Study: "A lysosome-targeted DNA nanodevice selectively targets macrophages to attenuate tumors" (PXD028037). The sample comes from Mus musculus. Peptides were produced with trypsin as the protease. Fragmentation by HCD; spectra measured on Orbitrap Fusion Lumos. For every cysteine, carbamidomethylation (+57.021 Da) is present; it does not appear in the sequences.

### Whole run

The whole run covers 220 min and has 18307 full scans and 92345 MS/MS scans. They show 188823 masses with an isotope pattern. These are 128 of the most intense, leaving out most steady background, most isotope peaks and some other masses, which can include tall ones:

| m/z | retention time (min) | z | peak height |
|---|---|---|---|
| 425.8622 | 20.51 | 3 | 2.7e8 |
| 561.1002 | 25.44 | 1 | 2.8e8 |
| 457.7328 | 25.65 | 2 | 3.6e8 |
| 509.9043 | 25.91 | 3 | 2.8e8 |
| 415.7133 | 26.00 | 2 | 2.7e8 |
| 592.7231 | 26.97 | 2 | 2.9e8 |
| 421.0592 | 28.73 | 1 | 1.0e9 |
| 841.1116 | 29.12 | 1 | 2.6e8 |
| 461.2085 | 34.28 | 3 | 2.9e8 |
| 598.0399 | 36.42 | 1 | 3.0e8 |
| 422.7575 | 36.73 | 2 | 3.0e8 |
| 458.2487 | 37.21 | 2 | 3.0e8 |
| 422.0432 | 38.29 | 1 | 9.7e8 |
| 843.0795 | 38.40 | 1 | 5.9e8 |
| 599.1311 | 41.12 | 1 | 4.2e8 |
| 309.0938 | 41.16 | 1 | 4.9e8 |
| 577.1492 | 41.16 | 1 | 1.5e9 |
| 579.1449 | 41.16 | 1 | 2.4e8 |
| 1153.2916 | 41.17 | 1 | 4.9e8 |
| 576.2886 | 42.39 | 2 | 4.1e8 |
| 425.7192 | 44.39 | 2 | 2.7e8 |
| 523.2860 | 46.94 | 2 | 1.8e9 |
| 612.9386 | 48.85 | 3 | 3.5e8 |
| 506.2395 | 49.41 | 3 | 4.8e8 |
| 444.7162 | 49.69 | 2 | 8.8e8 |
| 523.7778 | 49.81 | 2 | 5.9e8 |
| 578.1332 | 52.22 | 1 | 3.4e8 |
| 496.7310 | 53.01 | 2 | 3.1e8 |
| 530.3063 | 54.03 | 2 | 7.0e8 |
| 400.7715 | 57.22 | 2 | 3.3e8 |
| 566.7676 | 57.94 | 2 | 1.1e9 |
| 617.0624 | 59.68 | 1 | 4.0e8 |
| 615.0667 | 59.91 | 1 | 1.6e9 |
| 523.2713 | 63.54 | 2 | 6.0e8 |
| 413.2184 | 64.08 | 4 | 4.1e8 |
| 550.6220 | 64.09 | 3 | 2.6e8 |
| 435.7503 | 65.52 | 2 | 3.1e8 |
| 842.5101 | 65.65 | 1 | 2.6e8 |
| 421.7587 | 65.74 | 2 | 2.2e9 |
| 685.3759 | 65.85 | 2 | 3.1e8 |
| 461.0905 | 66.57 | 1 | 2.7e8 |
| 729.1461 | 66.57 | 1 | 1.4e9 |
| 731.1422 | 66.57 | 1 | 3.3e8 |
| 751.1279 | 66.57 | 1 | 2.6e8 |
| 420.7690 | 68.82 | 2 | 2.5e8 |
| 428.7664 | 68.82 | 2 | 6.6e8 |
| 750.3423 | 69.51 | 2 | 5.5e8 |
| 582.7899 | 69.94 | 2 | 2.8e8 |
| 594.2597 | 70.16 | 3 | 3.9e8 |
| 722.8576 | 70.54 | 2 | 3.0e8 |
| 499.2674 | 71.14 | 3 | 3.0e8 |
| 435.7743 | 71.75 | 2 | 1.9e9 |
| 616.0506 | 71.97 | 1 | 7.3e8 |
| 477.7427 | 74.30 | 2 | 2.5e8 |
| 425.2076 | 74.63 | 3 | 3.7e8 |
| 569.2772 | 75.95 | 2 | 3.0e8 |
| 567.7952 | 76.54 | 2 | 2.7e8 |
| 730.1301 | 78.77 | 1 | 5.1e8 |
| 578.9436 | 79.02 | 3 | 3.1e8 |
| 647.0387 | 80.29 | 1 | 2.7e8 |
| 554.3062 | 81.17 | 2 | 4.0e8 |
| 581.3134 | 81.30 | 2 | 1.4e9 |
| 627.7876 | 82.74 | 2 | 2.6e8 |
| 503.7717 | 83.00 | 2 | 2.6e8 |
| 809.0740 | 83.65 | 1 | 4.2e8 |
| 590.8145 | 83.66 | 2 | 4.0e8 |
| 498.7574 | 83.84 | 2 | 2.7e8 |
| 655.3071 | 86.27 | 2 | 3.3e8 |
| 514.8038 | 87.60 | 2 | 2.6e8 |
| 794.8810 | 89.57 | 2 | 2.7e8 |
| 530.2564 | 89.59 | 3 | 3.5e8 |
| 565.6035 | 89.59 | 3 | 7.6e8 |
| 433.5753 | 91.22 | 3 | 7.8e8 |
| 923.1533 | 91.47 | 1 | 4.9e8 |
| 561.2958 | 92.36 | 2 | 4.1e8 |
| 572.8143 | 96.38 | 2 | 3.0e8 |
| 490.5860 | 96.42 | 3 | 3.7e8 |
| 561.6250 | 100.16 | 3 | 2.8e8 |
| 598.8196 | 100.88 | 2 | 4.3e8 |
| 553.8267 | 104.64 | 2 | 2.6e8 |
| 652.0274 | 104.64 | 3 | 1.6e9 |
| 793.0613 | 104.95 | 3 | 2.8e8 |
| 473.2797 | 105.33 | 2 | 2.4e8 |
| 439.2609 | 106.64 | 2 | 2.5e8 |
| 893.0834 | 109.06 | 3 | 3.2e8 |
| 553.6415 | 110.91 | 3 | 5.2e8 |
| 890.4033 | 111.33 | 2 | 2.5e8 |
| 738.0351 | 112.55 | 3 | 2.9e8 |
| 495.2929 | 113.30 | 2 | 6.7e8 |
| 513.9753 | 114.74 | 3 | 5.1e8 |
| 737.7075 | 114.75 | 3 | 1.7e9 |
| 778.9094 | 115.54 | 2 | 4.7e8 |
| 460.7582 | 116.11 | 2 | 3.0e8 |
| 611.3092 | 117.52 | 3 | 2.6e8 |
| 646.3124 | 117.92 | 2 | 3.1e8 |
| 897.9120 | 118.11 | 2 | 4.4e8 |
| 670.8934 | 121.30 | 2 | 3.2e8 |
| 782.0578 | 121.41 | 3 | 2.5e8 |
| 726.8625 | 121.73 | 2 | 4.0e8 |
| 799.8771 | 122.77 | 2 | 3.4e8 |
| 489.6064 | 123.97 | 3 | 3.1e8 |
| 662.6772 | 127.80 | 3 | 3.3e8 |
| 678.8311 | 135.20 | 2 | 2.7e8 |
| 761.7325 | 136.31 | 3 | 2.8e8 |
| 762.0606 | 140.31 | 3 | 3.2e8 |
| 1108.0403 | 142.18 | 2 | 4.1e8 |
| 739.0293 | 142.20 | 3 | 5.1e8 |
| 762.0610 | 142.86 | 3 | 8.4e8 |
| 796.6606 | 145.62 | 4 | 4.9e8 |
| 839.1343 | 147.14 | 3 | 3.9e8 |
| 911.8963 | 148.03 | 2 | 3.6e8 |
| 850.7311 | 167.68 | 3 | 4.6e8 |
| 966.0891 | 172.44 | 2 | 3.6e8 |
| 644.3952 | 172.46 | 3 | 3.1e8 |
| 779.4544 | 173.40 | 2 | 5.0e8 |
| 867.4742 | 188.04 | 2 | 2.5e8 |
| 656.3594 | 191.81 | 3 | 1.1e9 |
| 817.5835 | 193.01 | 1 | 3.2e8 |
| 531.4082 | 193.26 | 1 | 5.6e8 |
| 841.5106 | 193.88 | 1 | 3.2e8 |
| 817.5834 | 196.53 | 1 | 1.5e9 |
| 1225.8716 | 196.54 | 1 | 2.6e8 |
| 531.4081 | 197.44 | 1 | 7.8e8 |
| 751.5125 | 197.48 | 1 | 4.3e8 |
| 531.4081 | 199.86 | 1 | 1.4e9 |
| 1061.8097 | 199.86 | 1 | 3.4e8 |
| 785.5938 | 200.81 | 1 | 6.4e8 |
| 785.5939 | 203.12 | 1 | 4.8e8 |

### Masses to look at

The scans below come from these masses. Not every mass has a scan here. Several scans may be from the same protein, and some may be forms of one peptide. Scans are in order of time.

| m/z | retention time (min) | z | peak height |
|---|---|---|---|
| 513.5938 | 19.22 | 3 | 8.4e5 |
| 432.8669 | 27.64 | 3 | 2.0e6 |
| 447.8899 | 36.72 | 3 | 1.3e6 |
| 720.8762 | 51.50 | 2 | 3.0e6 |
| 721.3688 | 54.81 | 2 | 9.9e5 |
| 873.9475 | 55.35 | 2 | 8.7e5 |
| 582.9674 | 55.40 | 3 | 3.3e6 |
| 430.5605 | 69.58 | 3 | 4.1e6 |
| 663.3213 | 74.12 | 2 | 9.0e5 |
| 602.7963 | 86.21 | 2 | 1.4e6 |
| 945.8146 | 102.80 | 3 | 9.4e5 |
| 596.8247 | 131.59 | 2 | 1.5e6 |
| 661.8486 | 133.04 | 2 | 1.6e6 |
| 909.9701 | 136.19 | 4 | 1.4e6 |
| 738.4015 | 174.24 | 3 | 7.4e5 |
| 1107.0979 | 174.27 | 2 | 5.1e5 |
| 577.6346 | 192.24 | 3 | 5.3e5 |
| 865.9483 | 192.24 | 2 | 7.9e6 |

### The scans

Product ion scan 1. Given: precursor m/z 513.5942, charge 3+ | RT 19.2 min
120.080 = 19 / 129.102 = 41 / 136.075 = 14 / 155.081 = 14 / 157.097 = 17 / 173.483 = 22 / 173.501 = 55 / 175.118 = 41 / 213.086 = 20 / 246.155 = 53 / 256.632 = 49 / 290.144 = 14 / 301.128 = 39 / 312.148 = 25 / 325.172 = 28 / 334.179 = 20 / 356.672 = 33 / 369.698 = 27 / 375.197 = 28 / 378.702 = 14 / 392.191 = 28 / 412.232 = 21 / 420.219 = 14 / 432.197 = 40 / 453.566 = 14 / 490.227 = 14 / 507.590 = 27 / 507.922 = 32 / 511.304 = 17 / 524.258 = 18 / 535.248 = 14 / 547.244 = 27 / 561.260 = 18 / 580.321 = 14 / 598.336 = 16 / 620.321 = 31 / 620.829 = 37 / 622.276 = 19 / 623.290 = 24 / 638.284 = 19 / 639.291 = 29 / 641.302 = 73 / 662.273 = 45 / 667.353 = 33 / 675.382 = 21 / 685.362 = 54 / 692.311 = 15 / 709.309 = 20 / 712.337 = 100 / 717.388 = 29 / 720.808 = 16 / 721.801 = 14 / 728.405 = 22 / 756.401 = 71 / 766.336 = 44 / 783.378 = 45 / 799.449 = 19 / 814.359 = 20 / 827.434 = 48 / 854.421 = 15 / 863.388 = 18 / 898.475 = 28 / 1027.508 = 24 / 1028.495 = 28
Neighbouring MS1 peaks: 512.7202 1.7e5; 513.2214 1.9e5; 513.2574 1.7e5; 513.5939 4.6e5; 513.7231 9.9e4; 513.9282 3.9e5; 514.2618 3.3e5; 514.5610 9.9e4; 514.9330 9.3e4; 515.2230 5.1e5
Assignment: RPASVSSAAAEHEAR 0.99
From: Interferon regulatory factor 2-binding protein 2 (Irf2bp2, E9Q1P8)
Peak labels: 175.118 y1, 246.155 y2, 375.197 y3, 256.632 y4^2+, 641.302 y5, 712.337 y6, 356.672 y6^2+, 783.378 y7, 392.191 y7^2+, 854.421 y8, 1028.495 y10, 412.232 b4, 511.304 b5, 598.336 b6, 685.362 b7, 756.401 b8, 378.702 b8^2+, 827.434 b9, 898.475 b10, 1027.508 b11, 623.290 y5-H2O, 312.148 y5-H2O^2+, 766.336 y7-NH3, 580.321 b6-H2O, 667.353 b7-H2O, 334.179 b7-H2O^2+, 369.698 b8-H2O^2+, 728.405 a8, 507.590 precursor-H2O^3+, 507.922 precursor-NH3^3+
Likely interfering peptide: KPPPPASPGSSDSSAR, 3+, precursor 513.26. Ions: 420.219 y4, 535.248 y5, 622.276 y6, 675.382 b7, 709.309 y7, 863.388 y9

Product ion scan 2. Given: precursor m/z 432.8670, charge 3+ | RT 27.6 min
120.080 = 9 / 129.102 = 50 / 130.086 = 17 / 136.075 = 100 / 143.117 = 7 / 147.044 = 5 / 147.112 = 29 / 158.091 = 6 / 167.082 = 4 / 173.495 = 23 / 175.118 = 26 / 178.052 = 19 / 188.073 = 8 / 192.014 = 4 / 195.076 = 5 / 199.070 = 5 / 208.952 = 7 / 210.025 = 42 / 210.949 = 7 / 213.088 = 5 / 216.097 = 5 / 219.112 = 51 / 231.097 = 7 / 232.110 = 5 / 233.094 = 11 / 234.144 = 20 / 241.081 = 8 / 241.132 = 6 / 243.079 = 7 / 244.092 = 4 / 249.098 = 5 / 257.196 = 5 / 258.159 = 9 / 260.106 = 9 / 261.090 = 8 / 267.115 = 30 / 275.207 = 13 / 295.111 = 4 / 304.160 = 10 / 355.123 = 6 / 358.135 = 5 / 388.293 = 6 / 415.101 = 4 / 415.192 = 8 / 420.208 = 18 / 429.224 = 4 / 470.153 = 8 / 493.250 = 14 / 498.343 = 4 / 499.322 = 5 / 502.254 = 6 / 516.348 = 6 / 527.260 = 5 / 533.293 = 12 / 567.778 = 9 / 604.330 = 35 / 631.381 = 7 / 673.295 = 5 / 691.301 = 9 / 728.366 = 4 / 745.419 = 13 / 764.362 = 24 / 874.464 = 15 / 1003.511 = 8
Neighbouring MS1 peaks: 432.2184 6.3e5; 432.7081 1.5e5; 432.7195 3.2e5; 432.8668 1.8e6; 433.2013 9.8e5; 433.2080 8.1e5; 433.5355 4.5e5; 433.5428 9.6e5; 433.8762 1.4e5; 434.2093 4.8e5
Assignment: DQFSPDDFLGR 0.40
From: Intersectin-1 (Itsn1, Q9Z0R4) (or a close relative), if the peptide is right
Peak labels: 175.118 y1, 304.160 y5^2+, 527.260 y9^2+, 244.092 b2, 158.091 y1-NH3, 216.097 a2, 120.080 imm F
Likely interfering peptide: YMEENDQLKK, 3+, precursor 433.21. Ions: 147.112 y1, 275.207 y2, 295.111 b2, 388.293 y3, 516.348 y4, 631.381 y5, 745.419 y6, 874.464 y7, 1003.511 y8

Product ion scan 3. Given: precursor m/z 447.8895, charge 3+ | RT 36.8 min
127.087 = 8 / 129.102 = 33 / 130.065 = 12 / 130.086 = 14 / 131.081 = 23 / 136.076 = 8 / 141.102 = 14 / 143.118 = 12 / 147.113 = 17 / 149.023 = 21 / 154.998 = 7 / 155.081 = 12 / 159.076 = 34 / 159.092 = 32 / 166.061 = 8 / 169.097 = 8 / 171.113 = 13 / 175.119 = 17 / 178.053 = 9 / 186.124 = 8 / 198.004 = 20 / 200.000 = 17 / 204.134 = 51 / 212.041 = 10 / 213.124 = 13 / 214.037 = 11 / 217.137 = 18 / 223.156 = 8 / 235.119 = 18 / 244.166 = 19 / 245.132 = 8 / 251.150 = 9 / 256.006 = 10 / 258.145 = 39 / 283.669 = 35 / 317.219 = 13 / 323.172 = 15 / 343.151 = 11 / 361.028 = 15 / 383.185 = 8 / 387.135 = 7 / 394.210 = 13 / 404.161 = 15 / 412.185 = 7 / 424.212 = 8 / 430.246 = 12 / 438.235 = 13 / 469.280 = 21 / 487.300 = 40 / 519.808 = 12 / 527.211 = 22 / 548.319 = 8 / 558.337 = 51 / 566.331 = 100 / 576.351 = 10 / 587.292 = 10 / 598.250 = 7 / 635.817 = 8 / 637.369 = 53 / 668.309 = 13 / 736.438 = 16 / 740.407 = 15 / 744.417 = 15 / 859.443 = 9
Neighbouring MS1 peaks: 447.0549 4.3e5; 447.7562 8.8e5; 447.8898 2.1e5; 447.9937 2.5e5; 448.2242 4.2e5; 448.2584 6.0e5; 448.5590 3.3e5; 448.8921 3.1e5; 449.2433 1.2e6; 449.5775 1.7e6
Assignment: APGEQDWASRPK 0.99
From: Interferon regulatory factor 2-binding protein 2 (Irf2bp2, E9Q1P8)
Peak labels: 147.113 y1, 244.166 y2, 487.300 y4, 558.337 y5, 744.417 y6, 859.443 y7, 587.292 y10^2+, 635.817 y11^2+, 424.212 y11^3+, 169.097 b2, 598.250 b6, 129.102 y1-H2O, 130.086 y1-NH3, 141.102 a2, 412.185 int(PGEQ), 527.211 int(PGEQD), 159.092 imm W
Likely interfering peptide: SAVAPPGAPK, 2+, precursor 447.76. Ions: 159.076 b2, 258.145 b3, 469.280 y5, 566.331 y6, 637.369 y7, 736.438 y8

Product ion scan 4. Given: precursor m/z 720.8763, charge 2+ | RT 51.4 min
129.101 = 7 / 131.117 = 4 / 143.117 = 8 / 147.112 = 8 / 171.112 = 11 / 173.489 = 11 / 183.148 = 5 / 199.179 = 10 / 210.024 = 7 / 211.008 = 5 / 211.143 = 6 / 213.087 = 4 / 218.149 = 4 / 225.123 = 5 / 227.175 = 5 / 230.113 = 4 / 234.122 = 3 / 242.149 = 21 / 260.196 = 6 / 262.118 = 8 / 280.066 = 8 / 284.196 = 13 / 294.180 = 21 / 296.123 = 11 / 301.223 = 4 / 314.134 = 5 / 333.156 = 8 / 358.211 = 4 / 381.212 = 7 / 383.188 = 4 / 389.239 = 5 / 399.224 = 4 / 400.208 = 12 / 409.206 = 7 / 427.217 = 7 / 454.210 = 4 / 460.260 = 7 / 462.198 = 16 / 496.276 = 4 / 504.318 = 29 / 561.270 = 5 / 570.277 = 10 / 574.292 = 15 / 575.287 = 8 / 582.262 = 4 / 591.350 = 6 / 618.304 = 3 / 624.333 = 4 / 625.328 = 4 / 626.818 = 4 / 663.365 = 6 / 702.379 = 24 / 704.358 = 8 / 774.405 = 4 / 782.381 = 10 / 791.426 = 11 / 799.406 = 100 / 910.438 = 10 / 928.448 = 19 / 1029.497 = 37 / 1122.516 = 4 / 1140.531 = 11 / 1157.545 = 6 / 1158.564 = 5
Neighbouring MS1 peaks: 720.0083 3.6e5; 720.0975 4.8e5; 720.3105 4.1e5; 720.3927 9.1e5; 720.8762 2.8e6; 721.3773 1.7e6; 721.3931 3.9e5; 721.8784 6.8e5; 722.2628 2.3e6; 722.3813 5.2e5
Assignment: GLLQTEPQNNQAK 0.99
From: Mitochondrial fission 1 protein (Fis1, Q9CQ92)
Peak labels: 147.112 y1, 218.149 y2, 460.260 y4, 574.292 y5, 799.406 y7, 400.208 y7^2+, 928.448 y8, 1029.497 y9, 1157.545 y10, 171.112 b2, 284.196 b3, 129.101 y1-H2O, 782.381 y7-NH3, 910.438 y8-H2O, 1140.531 y10-NH3, 570.277 y10-H2O^2+, 626.818 y11-H2O^2+, 496.276 b5-NH3, 624.333 b6-H2O, 625.328 b6-NH3, 143.117 a2, 199.179 int(LL-CO), 227.175 int(LL), 230.113 int(QT), 242.149 int(LQ), 582.262 int(PQNNQ)

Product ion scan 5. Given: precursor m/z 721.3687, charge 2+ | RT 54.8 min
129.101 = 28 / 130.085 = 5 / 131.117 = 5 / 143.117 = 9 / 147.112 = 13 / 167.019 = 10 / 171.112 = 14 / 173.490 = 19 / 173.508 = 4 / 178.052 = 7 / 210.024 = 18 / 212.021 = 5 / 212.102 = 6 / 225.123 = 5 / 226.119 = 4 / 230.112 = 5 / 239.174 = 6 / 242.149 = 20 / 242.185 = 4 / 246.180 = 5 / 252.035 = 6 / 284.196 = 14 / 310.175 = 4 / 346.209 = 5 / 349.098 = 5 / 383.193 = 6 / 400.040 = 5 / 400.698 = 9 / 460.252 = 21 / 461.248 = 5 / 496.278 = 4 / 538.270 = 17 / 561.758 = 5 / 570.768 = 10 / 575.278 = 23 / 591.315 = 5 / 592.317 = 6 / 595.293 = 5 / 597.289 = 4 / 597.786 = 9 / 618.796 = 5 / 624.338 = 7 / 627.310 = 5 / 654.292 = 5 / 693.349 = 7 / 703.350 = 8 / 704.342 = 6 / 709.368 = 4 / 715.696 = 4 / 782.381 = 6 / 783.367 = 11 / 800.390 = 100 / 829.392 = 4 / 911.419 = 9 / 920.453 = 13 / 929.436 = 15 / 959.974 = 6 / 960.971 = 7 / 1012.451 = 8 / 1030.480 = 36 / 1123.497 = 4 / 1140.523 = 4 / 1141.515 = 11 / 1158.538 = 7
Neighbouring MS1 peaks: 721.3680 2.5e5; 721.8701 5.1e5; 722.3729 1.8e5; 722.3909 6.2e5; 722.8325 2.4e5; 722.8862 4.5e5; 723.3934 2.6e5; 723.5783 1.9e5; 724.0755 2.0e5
Relative to scan 4, the neutral mass is about 0.98 Da heavier. Recurring here: scan 4's b2, b3, y1 and y4. Moved by the same mass, divided by the ion's charge: scan 4's y5 to 575.278, y7 to 800.390, y7^2+ to 400.698, y8 to 929.436, y9 to 1030.480.
Assignment: GLLQTEPQN(+0.98)NQAK 0.95
From: Mitochondrial fission 1 protein (Fis1, Q9CQ92)
Peak labels: 147.112 y1, 346.209 y3, 460.252 y4, 575.278 y5, 800.390 y7, 400.698 y7^2+, 929.436 y8, 1030.480 y9, 1158.538 y10, 171.112 b2, 284.196 b3, 129.101 y1-H2O, 130.085 y1-NH3, 783.367 y7-NH3, 911.419 y8-H2O, 1140.523 y10-H2O, 1141.515 y10-NH3, 570.768 y10-H2O^2+, 627.310 y11-H2O^2+, 496.278 b5-NH3, 624.338 b6-H2O, 143.117 a2, 212.102 int(QT-H2O), 226.119 int(PQ), 230.112 int(QT), 242.149 int(LQ)

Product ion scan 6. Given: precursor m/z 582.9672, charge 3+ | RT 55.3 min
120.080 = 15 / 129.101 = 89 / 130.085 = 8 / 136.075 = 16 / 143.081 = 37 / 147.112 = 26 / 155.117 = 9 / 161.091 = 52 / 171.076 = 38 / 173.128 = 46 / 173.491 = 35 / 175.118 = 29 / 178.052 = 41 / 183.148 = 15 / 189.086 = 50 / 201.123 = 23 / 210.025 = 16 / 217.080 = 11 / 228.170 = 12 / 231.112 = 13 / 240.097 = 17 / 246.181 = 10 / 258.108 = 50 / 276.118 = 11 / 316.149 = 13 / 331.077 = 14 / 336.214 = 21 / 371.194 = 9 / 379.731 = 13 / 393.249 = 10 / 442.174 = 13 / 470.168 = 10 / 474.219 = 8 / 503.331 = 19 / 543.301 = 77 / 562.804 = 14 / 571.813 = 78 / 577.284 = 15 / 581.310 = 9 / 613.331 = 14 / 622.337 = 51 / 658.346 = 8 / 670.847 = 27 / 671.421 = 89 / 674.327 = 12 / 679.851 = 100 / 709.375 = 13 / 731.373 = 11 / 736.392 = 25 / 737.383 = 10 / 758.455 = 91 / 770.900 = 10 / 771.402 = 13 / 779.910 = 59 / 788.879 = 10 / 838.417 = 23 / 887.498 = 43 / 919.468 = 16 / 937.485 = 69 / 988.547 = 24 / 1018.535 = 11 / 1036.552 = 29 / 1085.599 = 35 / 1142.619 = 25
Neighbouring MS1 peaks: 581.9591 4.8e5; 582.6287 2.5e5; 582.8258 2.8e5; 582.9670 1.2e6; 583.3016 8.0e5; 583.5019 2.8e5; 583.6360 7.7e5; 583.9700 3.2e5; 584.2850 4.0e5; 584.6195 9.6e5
Assignment: STSIDTGPTESPASLKR 0.99
From: Intersectin-1 (Itsn1, Q9Z0R4)
Peak labels: 175.118 y1, 503.331 y4, 671.421 y6, 336.214 y6^2+, 758.455 y7, 379.731 y7^2+, 887.498 y8, 988.547 y9, 1085.599 y10, 543.301 y10^2+, 1142.619 y11, 571.813 y11^2+, 622.337 y12^2+, 679.851 y13^2+, 736.392 y14^2+, 779.910 y15^2+, 189.086 b2, 276.118 b3, 562.804 y11-H2O^2+, 613.331 y12-H2O^2+, 670.847 y13-H2O^2+, 770.900 y15-H2O^2+, 771.402 y15-NH3^2+, 171.076 b2-H2O, 258.108 b3-H2O, 371.194 b4-H2O, 161.091 a2, 173.128 int(SI-CO), 201.123 int(SI), 217.080 int(DT), 316.149 int(SID)

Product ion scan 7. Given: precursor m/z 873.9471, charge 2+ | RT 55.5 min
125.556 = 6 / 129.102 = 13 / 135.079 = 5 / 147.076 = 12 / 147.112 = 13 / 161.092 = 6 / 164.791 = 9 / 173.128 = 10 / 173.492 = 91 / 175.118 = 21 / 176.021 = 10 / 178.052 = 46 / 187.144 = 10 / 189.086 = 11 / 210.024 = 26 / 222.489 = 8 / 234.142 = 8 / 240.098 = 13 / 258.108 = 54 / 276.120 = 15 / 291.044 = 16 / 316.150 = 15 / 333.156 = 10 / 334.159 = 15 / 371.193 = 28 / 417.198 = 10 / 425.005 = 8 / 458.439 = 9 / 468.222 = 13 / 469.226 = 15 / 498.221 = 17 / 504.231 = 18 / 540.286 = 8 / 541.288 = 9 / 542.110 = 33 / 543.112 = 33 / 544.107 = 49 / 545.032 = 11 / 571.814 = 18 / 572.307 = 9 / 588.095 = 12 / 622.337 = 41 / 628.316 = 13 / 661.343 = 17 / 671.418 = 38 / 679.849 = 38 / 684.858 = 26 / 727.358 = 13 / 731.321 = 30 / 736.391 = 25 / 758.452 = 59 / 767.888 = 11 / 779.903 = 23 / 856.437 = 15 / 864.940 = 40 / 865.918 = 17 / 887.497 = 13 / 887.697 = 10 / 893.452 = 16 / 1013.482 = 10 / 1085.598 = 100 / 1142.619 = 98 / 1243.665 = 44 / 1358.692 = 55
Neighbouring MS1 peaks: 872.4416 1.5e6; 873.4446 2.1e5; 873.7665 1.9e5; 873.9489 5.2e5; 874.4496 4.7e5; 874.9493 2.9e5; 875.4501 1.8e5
Same neutral mass as scan 6, at another charge and at about the same time. Shared peaks include that scan's y8, y10, y11, y11^2+, y12^2+, y13^2+, y14^2+ and y15^2+.
Assignment: STSIDTGPTESPASLKR 0.99
From: Intersectin-1 (Itsn1, Q9Z0R4)
Peak labels: 175.118 y1, 671.418 y6, 758.452 y7, 887.497 y8, 1085.598 y10, 1142.619 y11, 571.814 y11^2+, 1243.665 y12, 622.337 y12^2+, 1358.692 y13, 679.849 y13^2+, 736.391 y14^2+, 779.903 y15^2+, 189.086 b2, 276.120 b3, 504.231 b5, 258.108 b3-H2O, 371.193 b4-H2O, 161.092 a2, 864.940 precursor-H2O^2+, 316.150 int(SID), 417.198 int(TSID)

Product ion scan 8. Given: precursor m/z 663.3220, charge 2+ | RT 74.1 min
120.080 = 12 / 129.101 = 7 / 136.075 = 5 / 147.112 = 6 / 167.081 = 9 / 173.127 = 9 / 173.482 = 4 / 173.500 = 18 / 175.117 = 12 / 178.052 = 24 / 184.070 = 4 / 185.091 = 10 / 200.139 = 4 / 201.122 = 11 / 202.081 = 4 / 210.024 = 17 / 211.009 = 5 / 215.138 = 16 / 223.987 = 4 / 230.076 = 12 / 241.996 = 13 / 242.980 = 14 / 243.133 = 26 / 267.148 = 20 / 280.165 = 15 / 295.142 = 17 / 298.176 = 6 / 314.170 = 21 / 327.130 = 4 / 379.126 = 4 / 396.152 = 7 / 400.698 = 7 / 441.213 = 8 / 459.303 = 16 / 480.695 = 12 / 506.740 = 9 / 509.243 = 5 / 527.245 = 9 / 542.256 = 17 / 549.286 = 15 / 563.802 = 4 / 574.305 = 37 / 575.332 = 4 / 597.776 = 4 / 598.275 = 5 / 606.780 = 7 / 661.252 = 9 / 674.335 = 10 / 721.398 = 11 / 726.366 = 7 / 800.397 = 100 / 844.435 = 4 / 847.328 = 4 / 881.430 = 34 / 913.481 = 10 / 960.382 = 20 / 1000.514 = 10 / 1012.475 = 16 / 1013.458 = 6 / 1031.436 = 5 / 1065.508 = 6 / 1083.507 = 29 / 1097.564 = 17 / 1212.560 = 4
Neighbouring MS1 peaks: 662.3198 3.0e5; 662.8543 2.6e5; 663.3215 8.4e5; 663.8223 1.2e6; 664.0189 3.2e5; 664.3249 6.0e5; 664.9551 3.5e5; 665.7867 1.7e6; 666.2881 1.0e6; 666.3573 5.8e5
Assignment: LEAMCFDGVKR 0.99
From: Eukaryotic translation initiation factor 1A, X-chromosomal (Eif1ax, Q8BMJ3)
Peak labels: 175.117 y1, 459.303 y4, 721.398 y6, 881.430 y7, 441.213 y7^2+, 1012.475 y8, 506.740 y8^2+, 1083.507 y9, 542.256 y9^2+, 1212.560 y10, 606.780 y10^2+, 243.133 b2, 314.170 b3, 1065.508 y9-H2O, 597.776 y10-H2O^2+, 598.275 y10-NH3^2+, 215.138 a2, 120.080 imm F
Likely interfering peptide: NDPSLPEPACVK, 2+, precursor 663.82. Ions: 147.112 y1, 230.076 b2, 327.130 b3, 527.245 b5, 574.305 y5, 800.397 y7, 913.481 y8, 1000.514 y9, 1097.564 y10

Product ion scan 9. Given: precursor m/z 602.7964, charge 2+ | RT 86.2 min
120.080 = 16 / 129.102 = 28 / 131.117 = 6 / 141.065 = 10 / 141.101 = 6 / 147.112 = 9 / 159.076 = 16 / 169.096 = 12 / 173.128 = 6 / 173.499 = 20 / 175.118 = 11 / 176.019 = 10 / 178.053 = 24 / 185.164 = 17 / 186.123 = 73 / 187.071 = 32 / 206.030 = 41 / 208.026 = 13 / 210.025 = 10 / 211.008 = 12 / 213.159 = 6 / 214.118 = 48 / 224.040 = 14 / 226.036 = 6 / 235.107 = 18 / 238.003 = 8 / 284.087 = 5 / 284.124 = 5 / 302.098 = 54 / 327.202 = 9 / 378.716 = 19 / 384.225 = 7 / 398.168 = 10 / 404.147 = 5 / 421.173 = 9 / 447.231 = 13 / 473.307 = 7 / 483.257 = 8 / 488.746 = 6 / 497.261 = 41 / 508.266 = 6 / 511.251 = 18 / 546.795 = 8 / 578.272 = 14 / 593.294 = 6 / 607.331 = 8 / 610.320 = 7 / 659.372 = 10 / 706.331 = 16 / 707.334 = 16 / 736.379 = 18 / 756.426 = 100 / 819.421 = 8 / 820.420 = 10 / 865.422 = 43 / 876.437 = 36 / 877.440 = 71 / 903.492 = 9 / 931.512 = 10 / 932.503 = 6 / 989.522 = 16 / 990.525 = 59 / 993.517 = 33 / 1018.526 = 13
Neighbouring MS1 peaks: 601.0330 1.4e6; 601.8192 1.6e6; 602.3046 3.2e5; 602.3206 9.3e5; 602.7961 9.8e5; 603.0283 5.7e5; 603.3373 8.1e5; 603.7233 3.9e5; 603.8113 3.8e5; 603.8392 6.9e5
Assignment: GEDFPAN(+0.98)NIVK 0.90
From: Translocon-associated protein subunit alpha (Ssr1, Q9CY50)
Peak labels: 147.112 y1, 473.307 y4, 659.372 y6, 756.426 y7, 378.716 y7^2+, 903.492 y8, 1018.526 y9, 187.071 b2, 302.098 b3, 129.102 y1-H2O, 284.087 b3-H2O, 159.076 a2, 284.124 int(PAN(+0.98)), 327.202 int(NIV), 398.168 int(PAN(+0.98)N), 511.251 int(PAN(+0.98)NI), 610.320 int(PAN(+0.98)NIV), 120.080 imm F

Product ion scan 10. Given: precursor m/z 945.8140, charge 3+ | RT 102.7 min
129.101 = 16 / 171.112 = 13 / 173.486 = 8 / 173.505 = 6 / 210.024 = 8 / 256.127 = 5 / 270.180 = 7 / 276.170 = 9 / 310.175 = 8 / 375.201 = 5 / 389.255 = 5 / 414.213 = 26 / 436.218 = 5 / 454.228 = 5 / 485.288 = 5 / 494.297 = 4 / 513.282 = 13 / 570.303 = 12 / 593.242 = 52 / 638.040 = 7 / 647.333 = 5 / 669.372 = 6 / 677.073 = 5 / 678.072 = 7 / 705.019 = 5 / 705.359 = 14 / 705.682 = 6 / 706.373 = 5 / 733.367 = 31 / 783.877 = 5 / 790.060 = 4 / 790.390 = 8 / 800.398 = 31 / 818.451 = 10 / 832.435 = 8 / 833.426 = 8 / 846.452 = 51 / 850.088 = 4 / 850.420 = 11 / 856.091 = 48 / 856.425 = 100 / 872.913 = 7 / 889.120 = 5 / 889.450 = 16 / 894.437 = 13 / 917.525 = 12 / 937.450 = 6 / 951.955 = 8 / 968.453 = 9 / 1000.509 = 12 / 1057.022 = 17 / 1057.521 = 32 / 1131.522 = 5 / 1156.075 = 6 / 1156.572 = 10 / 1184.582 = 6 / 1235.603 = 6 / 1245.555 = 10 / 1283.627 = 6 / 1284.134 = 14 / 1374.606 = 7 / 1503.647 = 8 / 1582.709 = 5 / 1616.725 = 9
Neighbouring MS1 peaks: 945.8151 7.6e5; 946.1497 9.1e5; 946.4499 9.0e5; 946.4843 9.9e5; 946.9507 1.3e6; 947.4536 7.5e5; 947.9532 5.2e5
Assignment: VAVPTGPTPLDSTPPGGGPHPLTGQEEAR 0.90
From: Ubiquitin carboxyl-terminal hydrolase 19 (Usp19, Q3UJD6)
Peak labels: 375.201 y3, 1000.509 y9, 800.398 y16^2+, 894.437 y18^2+, 951.955 y19^2+, 1057.022 y21^2+, 1156.075 y23^2+, 1184.582 y24^2+, 1283.627 y26^2+, 856.091 y26^3+, 889.120 y27^3+, 171.112 b2, 270.180 b3, 856.425 y26^3+ isotope, 1057.521 y21^2+ isotope, 1156.572 y23^2+ isotope, 1284.134 y26^2+ isotope
Likely interfering peptide: FKLEENYNMNDALYK, 2+, precursor 946.45. Ions: 276.170 b2, 310.175 y2, 389.255 b3, 494.297 y4, 968.453 y8, 1131.522 y9, 1245.555 y10, 1374.606 y11, 1503.647 y12, 1616.725 y13

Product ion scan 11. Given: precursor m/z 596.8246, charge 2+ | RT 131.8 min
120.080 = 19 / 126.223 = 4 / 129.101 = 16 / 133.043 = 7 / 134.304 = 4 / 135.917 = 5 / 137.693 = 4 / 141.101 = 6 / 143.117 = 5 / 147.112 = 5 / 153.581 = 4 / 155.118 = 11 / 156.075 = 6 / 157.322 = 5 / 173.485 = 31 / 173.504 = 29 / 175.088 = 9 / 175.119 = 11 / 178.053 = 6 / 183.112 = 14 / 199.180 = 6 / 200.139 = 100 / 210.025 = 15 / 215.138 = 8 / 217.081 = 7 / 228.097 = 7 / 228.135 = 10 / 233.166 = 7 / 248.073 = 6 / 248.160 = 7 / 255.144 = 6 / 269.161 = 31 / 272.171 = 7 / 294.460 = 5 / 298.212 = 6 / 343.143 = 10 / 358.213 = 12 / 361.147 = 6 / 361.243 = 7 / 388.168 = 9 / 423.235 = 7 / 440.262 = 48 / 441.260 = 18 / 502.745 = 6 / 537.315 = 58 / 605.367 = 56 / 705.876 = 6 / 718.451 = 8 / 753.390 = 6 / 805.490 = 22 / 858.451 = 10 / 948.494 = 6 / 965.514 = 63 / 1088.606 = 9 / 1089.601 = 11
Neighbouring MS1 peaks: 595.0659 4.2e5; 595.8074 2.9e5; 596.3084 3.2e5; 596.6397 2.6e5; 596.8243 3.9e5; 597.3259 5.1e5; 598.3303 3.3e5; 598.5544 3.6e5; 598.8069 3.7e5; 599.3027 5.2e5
Assignment: NICSLPFLTK 0.99
From: Acyloxyacyl hydrolase (Aoah, O35298)
Peak labels: 147.112 y1, 248.160 y2, 361.243 y3, 605.367 y5, 718.451 y6, 805.490 y7, 965.514 y8, 228.135 b2, 388.168 b3, 129.101 y1-H2O, 948.494 y8-NH3, 200.139 a2, 358.213 int(LPF), 120.080 imm F, 133.043 imm C(cam)

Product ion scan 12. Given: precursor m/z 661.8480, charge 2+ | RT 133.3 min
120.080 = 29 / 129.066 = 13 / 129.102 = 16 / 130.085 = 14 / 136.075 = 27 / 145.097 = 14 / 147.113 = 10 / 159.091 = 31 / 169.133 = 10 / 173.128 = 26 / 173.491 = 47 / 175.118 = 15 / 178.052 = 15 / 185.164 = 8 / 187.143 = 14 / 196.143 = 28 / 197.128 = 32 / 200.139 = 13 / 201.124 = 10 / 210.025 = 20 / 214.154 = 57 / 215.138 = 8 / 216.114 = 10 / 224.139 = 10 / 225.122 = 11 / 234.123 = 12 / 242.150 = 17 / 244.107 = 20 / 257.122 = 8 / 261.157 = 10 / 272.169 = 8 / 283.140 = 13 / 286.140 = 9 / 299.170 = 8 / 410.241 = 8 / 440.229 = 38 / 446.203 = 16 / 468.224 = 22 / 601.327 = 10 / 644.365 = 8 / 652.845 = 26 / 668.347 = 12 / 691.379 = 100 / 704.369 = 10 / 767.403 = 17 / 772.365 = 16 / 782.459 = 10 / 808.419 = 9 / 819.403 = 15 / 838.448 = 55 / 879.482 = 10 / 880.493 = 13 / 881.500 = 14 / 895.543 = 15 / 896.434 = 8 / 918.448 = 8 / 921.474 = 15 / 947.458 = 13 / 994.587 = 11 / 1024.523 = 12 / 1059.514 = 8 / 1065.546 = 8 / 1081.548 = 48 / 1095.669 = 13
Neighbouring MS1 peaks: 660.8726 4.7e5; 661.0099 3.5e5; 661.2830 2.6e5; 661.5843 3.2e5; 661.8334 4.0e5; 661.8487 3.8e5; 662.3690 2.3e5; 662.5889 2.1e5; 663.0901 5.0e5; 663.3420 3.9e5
Assignment: QIGWFPANYVK 0.99
From: Intersectin-1 (Itsn1, Q9Z0R4)
Peak labels: 147.113 y1, 691.379 y6, 838.448 y7, 1024.523 y8, 1081.548 y9, 242.150 b2, 299.170 b3, 129.102 y1-H2O, 130.085 y1-NH3, 224.139 b2-H2O, 225.122 b2-NH3, 468.224 b4-NH3, 896.434 b8-H2O, 1059.514 b9-H2O, 214.154 a2, 652.845 precursor-H2O^2+, 216.114 int(GW-CO), 244.107 int(GW), 283.140 int(PAN), 446.203 int(PANY), 120.080 imm F, 136.075 imm Y, 159.091 imm W

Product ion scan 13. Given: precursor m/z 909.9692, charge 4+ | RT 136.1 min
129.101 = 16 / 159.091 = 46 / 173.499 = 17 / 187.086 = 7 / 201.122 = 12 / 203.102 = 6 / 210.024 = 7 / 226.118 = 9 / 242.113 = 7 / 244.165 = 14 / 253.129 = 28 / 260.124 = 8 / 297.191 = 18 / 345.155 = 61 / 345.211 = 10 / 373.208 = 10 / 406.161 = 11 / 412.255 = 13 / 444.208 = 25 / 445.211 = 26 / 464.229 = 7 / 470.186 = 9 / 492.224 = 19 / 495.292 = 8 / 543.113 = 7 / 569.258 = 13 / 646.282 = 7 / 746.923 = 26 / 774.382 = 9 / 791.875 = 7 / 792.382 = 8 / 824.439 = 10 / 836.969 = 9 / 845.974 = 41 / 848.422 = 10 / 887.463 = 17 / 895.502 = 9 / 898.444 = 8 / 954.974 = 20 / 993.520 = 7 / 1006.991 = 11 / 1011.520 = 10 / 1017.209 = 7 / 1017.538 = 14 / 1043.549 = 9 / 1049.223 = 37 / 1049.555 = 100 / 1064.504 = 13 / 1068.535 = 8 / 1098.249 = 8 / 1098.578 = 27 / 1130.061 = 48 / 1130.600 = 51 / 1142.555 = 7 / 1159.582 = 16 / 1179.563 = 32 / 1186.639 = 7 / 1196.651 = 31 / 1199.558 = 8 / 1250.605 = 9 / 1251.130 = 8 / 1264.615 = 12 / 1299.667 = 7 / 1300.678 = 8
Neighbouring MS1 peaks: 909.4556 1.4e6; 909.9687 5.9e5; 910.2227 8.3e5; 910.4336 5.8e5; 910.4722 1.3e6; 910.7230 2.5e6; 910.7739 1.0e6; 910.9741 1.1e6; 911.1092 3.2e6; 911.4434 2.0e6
Assignment: TGWFPANYAEKIPENEVPTPAKPVTDLTSAPAPK 0.90
From: Intersectin-1 (Itsn1, Q9Z0R4)
Peak labels: 244.165 y2, 412.255 y4, 1196.651 y12, 746.923 y15^2+, 845.974 y17^2+, 895.502 y18^2+, 1186.639 y23^2+, 1049.223 y30^3+, 1098.249 y31^3+, 345.155 b3, 492.224 b4, 129.101 y1-H2O, 297.191 y3-H2O, 836.969 y17-H2O^2+, 1064.504 b19-NH3^2+, 464.229 a4, 242.113 int(TSA-H2O), 260.124 int(TSA), 373.208 int(LTSA), 470.186 int(PENE), 495.292 int(PTPAK), 569.258 int(PENEV), 646.282 int(PANYAE), 159.091 imm W, 1049.555 y30^3+ isotope, 1098.578 y31^3+ isotope

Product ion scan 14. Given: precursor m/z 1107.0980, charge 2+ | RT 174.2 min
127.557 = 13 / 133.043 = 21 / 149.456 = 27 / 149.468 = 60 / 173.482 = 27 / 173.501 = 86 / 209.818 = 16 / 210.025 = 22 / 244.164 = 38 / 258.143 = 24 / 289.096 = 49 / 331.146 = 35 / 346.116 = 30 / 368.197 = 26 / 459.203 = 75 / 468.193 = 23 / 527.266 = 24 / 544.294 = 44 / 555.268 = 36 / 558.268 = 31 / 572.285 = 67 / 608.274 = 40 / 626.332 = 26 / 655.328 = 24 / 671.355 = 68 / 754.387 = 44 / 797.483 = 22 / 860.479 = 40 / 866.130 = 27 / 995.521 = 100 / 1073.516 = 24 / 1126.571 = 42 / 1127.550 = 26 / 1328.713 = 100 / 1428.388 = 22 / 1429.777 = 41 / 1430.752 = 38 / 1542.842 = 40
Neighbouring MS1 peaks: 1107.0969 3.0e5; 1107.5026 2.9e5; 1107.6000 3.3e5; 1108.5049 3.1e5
Assignment: LGCQIVLTPELEGVEFALPK 0.90
From: Ferredoxin-2, mitochondrial (Fdx2, Q9CPW2)
Peak labels: 244.164 y2, 860.479 y8, 1328.713 y12, 1542.842 y14, 331.146 b3, 459.203 b4, 572.285 b5, 671.355 b6, 544.294 a5, 346.116 int(GCQ), 133.043 imm C(cam)

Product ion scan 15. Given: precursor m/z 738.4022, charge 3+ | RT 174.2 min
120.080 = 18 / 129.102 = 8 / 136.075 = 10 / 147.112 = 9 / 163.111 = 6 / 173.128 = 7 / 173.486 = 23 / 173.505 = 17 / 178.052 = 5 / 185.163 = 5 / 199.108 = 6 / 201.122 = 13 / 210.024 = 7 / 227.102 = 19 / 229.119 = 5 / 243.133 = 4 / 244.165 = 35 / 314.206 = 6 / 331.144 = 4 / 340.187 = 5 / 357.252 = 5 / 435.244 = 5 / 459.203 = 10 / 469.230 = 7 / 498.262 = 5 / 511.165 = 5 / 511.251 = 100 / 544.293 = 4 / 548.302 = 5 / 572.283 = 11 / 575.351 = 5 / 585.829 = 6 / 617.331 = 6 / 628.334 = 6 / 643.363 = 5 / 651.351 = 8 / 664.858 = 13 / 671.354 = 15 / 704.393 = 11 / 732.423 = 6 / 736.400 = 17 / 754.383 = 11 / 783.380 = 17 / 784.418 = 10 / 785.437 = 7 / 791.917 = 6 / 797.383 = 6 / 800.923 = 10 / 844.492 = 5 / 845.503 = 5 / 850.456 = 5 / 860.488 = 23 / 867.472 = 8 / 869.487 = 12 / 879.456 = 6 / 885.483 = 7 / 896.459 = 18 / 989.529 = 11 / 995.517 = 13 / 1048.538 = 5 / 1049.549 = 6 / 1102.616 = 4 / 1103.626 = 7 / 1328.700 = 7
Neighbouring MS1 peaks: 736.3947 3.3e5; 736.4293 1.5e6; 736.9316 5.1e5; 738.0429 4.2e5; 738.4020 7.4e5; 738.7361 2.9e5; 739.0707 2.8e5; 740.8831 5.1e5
The same neutral mass as scan 14, at another charge and at about the same time. The peaks in common include scan 14's b3, b4, b5, b6, y2, y8 and y12.
Assignment: LGCQIVLTPELEGVEFALPK 0.99
From: Ferredoxin-2, mitochondrial (Fdx2, Q9CPW2)
Peak labels: 147.112 y1, 244.165 y2, 357.252 y3, 575.351 y5, 704.393 y6, 860.488 y8, 989.529 y9, 1102.616 y10, 1328.700 y12, 664.858 y12^2+, 331.144 b3, 459.203 b4, 572.283 b5, 671.354 b6, 885.483 b8, 129.102 y1-H2O, 869.487 y16-NH3^2+, 867.472 b8-H2O, 544.293 a5, 643.363 a6, 314.206 int(VLT), 340.187 int(PEL), 469.230 int(PELE), 120.080 imm F

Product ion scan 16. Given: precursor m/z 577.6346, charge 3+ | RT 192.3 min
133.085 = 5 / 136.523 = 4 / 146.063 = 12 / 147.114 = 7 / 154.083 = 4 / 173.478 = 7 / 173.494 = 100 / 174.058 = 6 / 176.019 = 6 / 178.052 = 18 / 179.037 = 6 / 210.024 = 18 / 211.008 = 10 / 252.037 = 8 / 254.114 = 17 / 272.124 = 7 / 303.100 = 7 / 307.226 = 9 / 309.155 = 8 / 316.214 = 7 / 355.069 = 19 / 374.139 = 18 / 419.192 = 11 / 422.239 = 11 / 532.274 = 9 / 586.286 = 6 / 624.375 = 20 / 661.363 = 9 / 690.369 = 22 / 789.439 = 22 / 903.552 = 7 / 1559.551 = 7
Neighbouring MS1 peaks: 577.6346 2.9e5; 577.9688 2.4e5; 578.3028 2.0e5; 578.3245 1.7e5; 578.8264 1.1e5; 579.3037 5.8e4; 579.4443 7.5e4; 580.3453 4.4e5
Assignment: (+42.01)-MEAVLNELVSVEDLK 0.99
From: Mitochondrial fission 1 protein (Fis1, Q9CQ92)
Peak labels: 147.114 y1, 690.369 y6, 789.439 y7, 174.058 b1, 303.100 b2, 374.139 b3, 586.286 b5, 146.063 a1

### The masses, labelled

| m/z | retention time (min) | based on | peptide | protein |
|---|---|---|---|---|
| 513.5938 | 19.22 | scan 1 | RPASVSSAAAEHEAR | Irf2bp2 |
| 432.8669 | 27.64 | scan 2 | DQFSPDDFLGR (only a guess) | Itsn1 (or a close relative), if the peptide is right |
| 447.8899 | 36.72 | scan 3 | APGEQDWASRPK | Irf2bp2 |
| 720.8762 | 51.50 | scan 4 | GLLQTEPQNNQAK | Fis1 |
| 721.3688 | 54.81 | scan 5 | GLLQTEPQN(+0.98)NQAK | Fis1 |
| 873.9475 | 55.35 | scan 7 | STSIDTGPTESPASLKR | Itsn1 |
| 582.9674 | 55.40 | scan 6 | STSIDTGPTESPASLKR | Itsn1 |
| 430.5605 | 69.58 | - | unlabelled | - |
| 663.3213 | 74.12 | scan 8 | LEAMCFDGVKR | Eif1ax |
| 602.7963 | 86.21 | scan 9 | GEDFPAN(+0.98)NIVK | Ssr1 |
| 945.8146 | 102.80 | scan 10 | VAVPTGPTPLDSTPPGGGPHPLTGQEEAR | Usp19 |
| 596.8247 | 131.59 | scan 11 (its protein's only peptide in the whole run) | NICSLPFLTK | Aoah (rests on one peptide) |
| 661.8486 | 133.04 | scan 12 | QIGWFPANYVK | Itsn1 |
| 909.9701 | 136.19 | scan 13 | TGWFPANYAEKIPENEVPTPAKPVTDLTSAPAPK | Itsn1 |
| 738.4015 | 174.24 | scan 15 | LGCQIVLTPELEGVEFALPK | Fdx2 |
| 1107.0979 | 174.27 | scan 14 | LGCQIVLTPELEGVEFALPK | Fdx2 |
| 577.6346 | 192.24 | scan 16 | (+42.01)-MEAVLNELVSVEDLK | Fis1 |
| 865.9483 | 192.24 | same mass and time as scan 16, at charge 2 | (+42.01)-MEAVLNELVSVEDLK | Fis1 |

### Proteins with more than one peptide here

- Scans 1 and 3: 2 peptides of Interferon regulatory factor 2-binding protein 2 (Irf2bp2, E9Q1P8). These scans cover residues 223-237 and 274-285 of its 570 residues.
- Scans 4, 5 and 16: 2 peptides of Mitochondrial fission 1 protein (Fis1, Q9CQ92). These scans cover residues 1-15 and 96-108 of its 152 residues.
- Scans 6, 7, 12 and 13: 3 peptides of Intersectin-1 (Itsn1, Q9Z0R4). These scans cover residues 786-819, 969-985 and 1117-1127 of its 1714 residues. Scan 2 may belong here too.